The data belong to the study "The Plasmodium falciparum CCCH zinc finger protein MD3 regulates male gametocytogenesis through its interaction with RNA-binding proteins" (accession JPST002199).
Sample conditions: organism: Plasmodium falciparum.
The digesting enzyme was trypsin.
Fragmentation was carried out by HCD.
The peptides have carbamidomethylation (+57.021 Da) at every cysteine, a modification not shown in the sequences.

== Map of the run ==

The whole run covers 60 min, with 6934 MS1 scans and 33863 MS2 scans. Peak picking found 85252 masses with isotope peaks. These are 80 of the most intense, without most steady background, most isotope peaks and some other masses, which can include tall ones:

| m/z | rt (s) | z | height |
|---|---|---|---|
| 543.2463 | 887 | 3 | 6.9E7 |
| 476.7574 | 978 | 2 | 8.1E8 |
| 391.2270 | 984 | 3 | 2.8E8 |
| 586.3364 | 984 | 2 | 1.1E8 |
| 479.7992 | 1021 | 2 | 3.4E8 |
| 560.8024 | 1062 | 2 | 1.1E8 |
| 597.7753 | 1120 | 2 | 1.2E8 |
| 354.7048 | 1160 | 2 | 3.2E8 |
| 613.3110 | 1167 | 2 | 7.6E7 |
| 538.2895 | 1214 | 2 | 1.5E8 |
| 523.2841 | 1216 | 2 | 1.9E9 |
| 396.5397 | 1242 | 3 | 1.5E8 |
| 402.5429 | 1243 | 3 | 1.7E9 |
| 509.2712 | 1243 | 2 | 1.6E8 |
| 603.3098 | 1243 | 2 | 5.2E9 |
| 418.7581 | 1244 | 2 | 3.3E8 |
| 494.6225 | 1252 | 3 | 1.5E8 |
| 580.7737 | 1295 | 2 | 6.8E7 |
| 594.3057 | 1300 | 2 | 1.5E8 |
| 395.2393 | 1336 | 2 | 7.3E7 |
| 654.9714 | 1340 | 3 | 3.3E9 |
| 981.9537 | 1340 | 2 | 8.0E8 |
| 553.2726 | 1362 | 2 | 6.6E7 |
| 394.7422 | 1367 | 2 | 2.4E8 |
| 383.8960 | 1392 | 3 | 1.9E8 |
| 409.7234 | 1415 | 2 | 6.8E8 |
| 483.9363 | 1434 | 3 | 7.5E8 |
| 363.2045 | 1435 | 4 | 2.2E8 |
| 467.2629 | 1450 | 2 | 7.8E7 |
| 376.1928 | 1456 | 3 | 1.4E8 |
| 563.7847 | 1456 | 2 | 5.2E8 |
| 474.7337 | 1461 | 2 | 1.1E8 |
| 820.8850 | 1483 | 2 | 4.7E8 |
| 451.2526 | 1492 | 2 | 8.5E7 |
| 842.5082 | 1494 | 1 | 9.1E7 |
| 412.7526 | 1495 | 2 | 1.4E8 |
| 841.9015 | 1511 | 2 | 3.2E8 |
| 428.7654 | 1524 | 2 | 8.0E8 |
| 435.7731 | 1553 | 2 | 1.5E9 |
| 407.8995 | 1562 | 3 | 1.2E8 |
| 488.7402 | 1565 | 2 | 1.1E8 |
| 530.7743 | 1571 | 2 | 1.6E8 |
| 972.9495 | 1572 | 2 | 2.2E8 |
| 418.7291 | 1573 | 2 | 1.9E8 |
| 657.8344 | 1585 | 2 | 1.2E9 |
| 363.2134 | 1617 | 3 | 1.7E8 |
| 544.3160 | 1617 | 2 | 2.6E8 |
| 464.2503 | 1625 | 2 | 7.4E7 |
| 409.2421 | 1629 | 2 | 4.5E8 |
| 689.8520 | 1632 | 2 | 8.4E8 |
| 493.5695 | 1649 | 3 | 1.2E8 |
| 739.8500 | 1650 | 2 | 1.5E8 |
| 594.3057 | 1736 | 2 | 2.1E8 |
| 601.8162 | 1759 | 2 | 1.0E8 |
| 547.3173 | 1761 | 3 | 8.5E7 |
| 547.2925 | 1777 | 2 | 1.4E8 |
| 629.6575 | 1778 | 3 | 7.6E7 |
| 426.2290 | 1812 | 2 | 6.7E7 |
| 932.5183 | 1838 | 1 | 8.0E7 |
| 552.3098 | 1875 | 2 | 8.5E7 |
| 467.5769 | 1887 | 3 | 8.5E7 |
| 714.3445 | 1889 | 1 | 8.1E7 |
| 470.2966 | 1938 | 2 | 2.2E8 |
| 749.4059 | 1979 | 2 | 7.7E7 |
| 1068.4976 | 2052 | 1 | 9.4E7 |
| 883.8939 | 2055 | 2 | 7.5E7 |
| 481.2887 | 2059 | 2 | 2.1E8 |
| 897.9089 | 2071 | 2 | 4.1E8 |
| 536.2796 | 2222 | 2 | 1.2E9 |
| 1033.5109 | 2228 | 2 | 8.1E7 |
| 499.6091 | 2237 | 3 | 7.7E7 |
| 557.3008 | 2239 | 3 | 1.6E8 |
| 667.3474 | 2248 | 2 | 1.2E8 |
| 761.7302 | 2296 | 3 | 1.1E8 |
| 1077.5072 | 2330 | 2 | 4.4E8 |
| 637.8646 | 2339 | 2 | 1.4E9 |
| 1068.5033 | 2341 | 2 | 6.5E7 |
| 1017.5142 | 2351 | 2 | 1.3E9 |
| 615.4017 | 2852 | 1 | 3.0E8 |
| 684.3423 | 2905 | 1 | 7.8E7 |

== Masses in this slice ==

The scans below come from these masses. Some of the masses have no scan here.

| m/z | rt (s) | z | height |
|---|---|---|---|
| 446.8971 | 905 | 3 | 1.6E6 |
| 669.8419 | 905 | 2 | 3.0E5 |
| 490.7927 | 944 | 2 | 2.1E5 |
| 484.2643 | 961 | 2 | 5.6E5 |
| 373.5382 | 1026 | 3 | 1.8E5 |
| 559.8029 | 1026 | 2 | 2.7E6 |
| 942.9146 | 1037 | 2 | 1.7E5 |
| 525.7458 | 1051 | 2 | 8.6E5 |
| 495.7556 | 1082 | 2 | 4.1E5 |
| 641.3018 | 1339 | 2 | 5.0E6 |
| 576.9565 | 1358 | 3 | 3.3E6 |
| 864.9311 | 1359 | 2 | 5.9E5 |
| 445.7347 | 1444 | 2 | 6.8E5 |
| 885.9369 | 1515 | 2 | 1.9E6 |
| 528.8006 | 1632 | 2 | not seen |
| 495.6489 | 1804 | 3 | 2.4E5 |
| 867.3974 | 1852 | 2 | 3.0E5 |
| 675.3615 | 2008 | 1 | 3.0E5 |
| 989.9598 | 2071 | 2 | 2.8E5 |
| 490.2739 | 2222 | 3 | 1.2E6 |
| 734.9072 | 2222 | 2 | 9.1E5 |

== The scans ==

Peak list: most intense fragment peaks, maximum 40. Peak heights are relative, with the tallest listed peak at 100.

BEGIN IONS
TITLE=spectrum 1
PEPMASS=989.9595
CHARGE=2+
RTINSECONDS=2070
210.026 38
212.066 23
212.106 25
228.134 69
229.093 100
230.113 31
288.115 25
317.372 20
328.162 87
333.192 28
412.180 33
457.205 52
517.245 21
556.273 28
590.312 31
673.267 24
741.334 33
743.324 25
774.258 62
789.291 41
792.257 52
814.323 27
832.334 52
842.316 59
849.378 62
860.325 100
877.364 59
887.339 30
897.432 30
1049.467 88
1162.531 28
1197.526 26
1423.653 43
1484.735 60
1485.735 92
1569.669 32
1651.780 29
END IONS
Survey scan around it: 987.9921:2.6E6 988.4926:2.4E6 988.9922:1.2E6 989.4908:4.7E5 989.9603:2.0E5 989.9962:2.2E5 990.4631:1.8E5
First choice: NNVEVFNIAEGEECNLK
Match confidence: 90%
Assigned peaks:
212.07	b2-NH3
229.09	b2
328.16	b3
457.21	b4
517.25	y4-NH3
556.27	b5
849.38	y7
1049.47	y9
1423.65	y12

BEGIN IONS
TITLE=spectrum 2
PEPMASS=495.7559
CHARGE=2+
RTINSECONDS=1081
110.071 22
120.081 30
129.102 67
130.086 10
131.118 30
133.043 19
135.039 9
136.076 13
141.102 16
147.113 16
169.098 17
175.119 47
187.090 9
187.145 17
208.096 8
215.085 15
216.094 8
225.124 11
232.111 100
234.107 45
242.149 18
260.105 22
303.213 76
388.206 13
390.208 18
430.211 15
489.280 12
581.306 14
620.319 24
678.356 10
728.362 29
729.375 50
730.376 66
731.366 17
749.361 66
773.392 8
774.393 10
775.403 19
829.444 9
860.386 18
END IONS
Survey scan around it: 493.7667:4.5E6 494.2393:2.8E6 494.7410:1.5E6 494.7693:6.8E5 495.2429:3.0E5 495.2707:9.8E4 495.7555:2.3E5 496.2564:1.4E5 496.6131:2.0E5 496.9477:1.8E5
First choice: LQEMVSQR
Match confidence: 99%
Assigned peaks:
175.12	y1
225.12	b2-NH3
242.15	b2
390.21	y3
430.21	y7-H2O++
489.28	y4
620.32	y5
749.36	y6
860.39	y7-NH3

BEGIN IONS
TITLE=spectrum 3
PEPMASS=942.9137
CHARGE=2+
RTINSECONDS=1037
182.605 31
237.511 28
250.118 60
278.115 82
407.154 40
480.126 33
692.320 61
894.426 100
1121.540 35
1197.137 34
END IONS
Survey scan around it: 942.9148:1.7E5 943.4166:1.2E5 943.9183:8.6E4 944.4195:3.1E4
First choice: NYEQNDNITTTNTNDK
Match confidence: 90%
Assigned peaks:
250.12	a2
278.12	b2
407.15	b3
692.32	y6
894.43	y8
1121.54	y10

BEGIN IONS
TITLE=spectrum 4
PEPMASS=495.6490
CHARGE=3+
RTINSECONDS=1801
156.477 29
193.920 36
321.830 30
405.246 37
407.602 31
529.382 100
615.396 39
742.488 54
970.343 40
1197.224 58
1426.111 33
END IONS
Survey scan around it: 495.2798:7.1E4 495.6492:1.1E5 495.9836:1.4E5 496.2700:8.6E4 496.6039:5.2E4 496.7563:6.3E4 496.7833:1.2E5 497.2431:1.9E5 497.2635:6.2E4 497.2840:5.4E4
First choice: KIYPLQNVLIRK
Match confidence: 90%
Assigned peaks:
405.25	b3
529.38	y4
615.40	b5
742.49	y6

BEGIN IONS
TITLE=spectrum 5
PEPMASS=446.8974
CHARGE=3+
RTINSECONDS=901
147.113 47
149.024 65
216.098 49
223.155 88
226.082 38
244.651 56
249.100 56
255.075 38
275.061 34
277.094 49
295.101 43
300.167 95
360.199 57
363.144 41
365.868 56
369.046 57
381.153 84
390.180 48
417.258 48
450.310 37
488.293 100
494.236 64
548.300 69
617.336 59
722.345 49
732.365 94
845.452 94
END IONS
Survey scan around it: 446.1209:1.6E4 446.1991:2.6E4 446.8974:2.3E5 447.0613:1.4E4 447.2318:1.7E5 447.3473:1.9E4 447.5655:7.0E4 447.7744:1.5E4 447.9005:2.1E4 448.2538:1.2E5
First choice: NEHIIDEANRK
Match confidence: 99%
Assigned peaks:
147.11	y1
216.10	a2
226.08	b2-H2O
244.65	y4++
300.17	y5-H2O++
363.14	b3-H2O
365.87	y9+++
381.15	b3
417.26	y3
488.29	y4
494.24	b4
548.30	y9++
617.34	y5
722.35	b6
732.37	y6
845.45	y7

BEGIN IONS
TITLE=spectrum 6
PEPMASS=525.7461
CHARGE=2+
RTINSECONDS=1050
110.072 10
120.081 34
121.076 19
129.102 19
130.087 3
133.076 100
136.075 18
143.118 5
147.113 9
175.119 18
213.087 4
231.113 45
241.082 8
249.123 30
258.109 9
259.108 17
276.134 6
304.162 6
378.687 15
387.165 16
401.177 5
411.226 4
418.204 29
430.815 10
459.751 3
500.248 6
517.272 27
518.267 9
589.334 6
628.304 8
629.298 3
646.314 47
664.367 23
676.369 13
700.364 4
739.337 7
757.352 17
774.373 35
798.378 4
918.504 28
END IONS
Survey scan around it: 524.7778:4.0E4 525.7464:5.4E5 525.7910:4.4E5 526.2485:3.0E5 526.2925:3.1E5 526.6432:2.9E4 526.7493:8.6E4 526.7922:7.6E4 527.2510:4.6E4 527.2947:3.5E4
First choice: EFQEVNER
Match confidence: 99%
Assigned peaks:
120.08	F immonium
175.12	y1
249.12	a2
258.11	int. QE
259.11	b2-H2O
276.13	int. FQ
304.16	y2
378.69	y6-H2O++
387.17	b3-H2O
401.18	y3-NH3
418.20	y3
500.25	y4-NH3
517.27	y4
628.30	y5-H2O
646.31	y5
757.35	y6-NH3
774.37	y6

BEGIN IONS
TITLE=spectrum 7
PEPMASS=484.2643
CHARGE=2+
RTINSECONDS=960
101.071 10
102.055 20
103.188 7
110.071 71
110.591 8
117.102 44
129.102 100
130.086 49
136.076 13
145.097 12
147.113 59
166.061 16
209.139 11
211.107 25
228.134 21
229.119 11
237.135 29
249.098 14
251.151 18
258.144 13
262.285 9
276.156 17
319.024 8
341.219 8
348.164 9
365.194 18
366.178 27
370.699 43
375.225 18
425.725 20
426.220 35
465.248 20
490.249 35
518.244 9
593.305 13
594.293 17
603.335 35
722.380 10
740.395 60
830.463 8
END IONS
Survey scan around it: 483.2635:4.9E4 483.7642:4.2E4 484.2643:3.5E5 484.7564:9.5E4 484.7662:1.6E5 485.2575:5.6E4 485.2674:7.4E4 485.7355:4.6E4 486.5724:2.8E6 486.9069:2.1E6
First choice: VQHLDVEK
Match confidence: 99%
Assigned peaks:
101.07	Q immonium
102.06	E immonium
110.07	H immonium
129.10	y1-H2O
130.09	y1-NH3
147.11	y1
211.11	b2-NH3
228.13	b2
229.12	int. LD
251.15	int. HL
258.14	y2-H2O
276.16	y2
348.16	b3-NH3
365.19	b3
366.18	int. HLD
370.70	y6++
375.23	y3
425.73	y7-H2O++
426.22	y7-NH3++
465.25	int. HLDV
490.25	y4
593.31	b5
603.34	y5
722.38	y6-H2O
740.40	y6

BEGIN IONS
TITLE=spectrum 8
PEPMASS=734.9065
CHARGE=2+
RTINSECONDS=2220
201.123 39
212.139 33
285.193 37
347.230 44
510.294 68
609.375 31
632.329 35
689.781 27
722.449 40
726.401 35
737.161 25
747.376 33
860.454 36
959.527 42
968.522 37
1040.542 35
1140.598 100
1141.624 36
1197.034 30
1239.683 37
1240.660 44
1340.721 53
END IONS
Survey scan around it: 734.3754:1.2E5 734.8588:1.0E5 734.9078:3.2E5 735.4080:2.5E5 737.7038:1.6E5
First choice: KTVTAMDIVYSLK
Match confidence: 99%
Assigned peaks:
201.12	int. TV
212.14	b2-H2O
347.23	y3
510.29	y4
722.45	y6
726.40	parent-NH3++
747.38	b7
860.45	b8
959.53	b9
968.52	y8
1140.60	y10
1239.68	y11
1340.72	y12

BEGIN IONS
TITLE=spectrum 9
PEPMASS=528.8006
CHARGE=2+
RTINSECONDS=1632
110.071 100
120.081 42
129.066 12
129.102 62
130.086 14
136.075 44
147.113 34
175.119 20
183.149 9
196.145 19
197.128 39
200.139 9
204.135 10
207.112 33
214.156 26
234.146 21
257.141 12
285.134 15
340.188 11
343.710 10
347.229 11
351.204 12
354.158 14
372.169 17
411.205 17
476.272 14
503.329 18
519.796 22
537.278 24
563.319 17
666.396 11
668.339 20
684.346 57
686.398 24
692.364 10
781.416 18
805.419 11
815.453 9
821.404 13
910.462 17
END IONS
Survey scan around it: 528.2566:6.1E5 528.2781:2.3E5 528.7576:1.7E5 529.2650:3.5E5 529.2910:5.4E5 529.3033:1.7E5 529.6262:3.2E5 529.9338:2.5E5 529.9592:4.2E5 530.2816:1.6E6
First choice: QIEPIEISK
Match confidence: 99%
Assigned peaks:
129.10	y1-H2O
130.09	y1-NH3
147.11	y1
214.16	a2
234.15	y2
340.19	int. IEP
343.71	y6++
347.23	y3
476.27	y4
519.80	parent-H2O++
563.32	b5-H2O
686.40	y6
692.36	b6-H2O
815.45	y7
Likely interfering peptide: KALSYLEDYSLRK [z=3] - b2 200.14, y4 503.33, y5 666.40, y6 781.42, y7 910.46

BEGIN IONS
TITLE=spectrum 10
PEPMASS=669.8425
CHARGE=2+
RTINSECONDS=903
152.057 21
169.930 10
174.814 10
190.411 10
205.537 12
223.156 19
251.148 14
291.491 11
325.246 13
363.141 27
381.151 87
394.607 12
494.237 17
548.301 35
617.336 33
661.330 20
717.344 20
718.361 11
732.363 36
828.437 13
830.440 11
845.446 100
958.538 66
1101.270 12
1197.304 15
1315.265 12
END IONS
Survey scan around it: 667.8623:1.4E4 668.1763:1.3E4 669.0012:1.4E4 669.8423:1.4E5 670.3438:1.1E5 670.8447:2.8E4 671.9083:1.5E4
The same neutral mass as scan 5, at another charge and at about the same time. Recurring here: scan 5's b3, b4, y5, y6, y7 and y9++.
First choice: NEHIIDEANRK
Match confidence: 99%
Assigned peaks:
223.16	int. HI-CO
251.15	int. HI
363.14	b3-H2O
381.15	b3
494.24	b4
548.30	y9++
617.34	y5
661.33	parent-NH3++
732.36	y6
845.45	y7
958.54	y8

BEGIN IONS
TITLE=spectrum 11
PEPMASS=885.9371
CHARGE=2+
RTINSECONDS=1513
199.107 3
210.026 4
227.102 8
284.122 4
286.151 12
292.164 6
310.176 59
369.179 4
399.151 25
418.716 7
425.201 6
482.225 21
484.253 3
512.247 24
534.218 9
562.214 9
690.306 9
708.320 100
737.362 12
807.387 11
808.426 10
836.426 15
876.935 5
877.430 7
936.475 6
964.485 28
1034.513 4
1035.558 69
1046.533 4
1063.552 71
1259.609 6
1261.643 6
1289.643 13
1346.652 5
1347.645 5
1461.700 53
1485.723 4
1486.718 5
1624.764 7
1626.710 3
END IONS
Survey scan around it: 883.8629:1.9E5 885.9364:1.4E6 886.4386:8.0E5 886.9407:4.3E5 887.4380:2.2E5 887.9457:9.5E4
First choice: (+42.01)-SRPEPQVQVPEGDYK
Match confidence: 99%
Assigned peaks:
199.11	int. PE-CO
227.10	int. PE
284.12	int. PEG
286.15	b2
292.16	y2-H2O
310.18	y2
399.15	int. PEGD
418.72	b7++
425.20	y3
482.23	y4
484.25	a4
512.25	b4
562.21	int. PEGDY
690.31	y6-H2O
708.32	y6
737.36	b6
807.39	y7
808.43	a7
836.43	b7
876.94	parent-H2O++
877.43	parent-NH3++
964.49	b8
1034.51	y9
1035.56	a9
1046.53	b9-NH3
1063.55	b9
1289.64	b11
1461.70	b13
1485.72	y13
1486.72	y13 M+1
1624.76	b14

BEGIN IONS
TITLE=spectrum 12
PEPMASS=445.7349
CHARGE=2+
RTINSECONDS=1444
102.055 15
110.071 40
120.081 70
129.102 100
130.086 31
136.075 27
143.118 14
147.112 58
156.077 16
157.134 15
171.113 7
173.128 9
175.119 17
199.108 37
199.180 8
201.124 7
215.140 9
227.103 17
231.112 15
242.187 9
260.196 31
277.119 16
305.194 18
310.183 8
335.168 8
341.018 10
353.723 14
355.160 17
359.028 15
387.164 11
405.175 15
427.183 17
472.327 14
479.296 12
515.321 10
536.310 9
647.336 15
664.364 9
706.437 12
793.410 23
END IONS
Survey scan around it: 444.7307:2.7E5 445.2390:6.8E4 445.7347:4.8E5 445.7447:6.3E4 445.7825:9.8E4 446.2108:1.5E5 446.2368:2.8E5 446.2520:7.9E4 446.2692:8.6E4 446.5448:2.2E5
First choice: PEQFELK
Match confidence: 99%
Assigned peaks:
102.06	E immonium
120.08	F immonium
129.10	y1-H2O
130.09	y1-NH3
147.11	y1
199.11	a2
227.10	b2
242.19	y2-H2O
260.20	y2
355.16	b3
387.16	int. EQF-H2O
405.18	int. EQF
536.31	y4
647.34	y5-NH3
664.36	y5
793.41	y6

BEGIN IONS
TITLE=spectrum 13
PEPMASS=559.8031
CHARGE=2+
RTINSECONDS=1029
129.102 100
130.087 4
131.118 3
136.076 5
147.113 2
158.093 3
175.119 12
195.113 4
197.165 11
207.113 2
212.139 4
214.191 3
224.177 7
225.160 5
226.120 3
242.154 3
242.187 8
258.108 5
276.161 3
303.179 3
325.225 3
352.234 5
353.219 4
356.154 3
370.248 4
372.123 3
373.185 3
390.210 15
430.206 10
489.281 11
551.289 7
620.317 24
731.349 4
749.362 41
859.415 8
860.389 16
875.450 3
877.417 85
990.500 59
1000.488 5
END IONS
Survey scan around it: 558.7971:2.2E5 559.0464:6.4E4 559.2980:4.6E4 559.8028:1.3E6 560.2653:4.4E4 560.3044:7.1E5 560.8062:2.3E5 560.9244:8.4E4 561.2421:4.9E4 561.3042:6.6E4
Against scan 2, the neutral mass is about 128.09 Da heavier. Recurring here: scan 2's y1, y3, y4, y5 and y6. Shifted by that mass: scan 2's b2 to 370.25 (b3 here).
First choice: KLQEMVSQR
Match confidence: 99%
Assigned peaks:
158.09	y1-NH3
175.12	y1
214.19	a2
224.18	b2-H2O
225.16	b2-NH3
242.19	b2
258.11	int. QE
303.18	y2
352.23	b3-H2O
353.22	b3-NH3
370.25	b3
373.19	y3-NH3
390.21	y3
430.21	y7-H2O++
489.28	y4
551.29	parent-NH3++
620.32	y5
731.35	y6-H2O
749.36	y6
859.42	y7-H2O
860.39	y7-NH3
877.42	y7
990.50	y8

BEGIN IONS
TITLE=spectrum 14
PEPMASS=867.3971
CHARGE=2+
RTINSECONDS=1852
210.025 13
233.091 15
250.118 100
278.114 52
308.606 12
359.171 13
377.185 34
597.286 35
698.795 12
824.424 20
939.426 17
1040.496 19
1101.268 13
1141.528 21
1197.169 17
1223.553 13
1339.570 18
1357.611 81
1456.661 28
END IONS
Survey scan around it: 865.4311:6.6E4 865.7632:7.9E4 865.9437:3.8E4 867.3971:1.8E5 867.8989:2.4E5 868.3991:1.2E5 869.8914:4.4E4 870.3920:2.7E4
First choice: NYVSETTDNISSEFK
Match confidence: 99%
Assigned peaks:
250.12	a2
278.11	b2
359.17	b3-H2O
377.19	b3
597.29	y5
824.42	y7
939.43	y8
1040.50	y9
1141.53	y10
1357.61	y12
1456.66	y13

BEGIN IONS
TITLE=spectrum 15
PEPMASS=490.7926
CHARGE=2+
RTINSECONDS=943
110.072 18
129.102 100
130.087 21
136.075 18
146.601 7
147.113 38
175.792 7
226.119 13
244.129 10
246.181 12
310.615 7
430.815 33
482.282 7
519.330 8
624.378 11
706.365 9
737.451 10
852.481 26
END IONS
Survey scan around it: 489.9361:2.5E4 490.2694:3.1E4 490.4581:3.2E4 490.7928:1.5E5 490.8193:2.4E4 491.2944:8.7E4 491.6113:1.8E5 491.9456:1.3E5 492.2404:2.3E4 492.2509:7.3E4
First choice: KDLSKYVK
Match confidence: 99%
Assigned peaks:
129.10	y1-H2O
130.09	y1-NH3
136.08	Y immonium
147.11	y1
226.12	b2-H2O
244.13	b2
246.18	y2
482.28	parent-NH3++
519.33	y4-H2O
737.45	y6
852.48	y7

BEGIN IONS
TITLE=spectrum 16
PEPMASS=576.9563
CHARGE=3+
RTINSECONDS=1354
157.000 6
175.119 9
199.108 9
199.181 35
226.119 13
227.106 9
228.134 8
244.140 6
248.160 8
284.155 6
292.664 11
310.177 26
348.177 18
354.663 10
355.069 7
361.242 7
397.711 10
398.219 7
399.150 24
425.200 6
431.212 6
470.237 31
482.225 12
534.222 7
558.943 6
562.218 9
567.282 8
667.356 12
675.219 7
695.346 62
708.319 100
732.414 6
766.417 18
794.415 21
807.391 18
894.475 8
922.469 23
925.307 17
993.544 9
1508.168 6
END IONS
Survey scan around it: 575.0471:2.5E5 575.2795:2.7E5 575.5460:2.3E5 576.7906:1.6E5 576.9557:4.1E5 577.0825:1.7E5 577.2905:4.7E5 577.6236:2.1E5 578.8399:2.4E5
Against scan 11, the neutral mass is about 42.01 Da lighter. Recurring here: scan 11's y2, y3, y4, y6 and y7. Shifted by that mass, divided by the ion's charge: that scan's b2 to 244.14, b4 to 470.24, b6 to 695.35, b7 to 794.42, b7++ to 397.71.
First choice: SRPEPQVQVPEGDYK
Match confidence: 99%
Assigned peaks:
226.12	int. PQ
227.11	b4-NH3++
228.13	int. QV
244.14	b2
310.18	y2
348.18	b6++
354.66	y6++
397.71	b7++
399.15	int. PEGD
425.20	y3
470.24	b4
482.23	y4
562.22	int. PEGDY
567.28	b5
667.36	a6
695.35	b6
708.32	y6
766.42	a7
794.42	b7
807.39	y7
894.48	a8
922.47	b8

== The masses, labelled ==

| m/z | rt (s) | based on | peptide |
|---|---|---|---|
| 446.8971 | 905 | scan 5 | NEHIIDEANRK |
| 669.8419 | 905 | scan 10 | NEHIIDEANRK |
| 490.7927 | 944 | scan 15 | KDLSKYVK |
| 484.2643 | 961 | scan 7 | VQHLDVEK |
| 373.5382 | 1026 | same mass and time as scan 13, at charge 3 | KLQEMVSQR |
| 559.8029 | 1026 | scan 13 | KLQEMVSQR |
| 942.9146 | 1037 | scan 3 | NYEQNDNITTTNTNDK |
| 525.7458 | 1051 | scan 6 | EFQEVNER |
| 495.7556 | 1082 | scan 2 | LQEMVSQR |
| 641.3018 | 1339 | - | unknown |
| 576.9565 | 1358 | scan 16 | SRPEPQVQVPEGDYK |
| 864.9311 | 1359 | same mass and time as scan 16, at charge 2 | SRPEPQVQVPEGDYK |
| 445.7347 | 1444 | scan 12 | PEQFELK |
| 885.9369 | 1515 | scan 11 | (+42.01)-SRPEPQVQVPEGDYK |
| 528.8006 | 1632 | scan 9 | QIEPIEISK |
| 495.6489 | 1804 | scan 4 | KIYPLQNVLIRK |
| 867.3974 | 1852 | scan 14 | NYVSETTDNISSEFK |
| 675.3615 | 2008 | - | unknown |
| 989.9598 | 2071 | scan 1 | NNVEVFNIAEGEECNLK |
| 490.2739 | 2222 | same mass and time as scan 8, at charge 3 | KTVTAMDIVYSLK |
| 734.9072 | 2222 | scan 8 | KTVTAMDIVYSLK |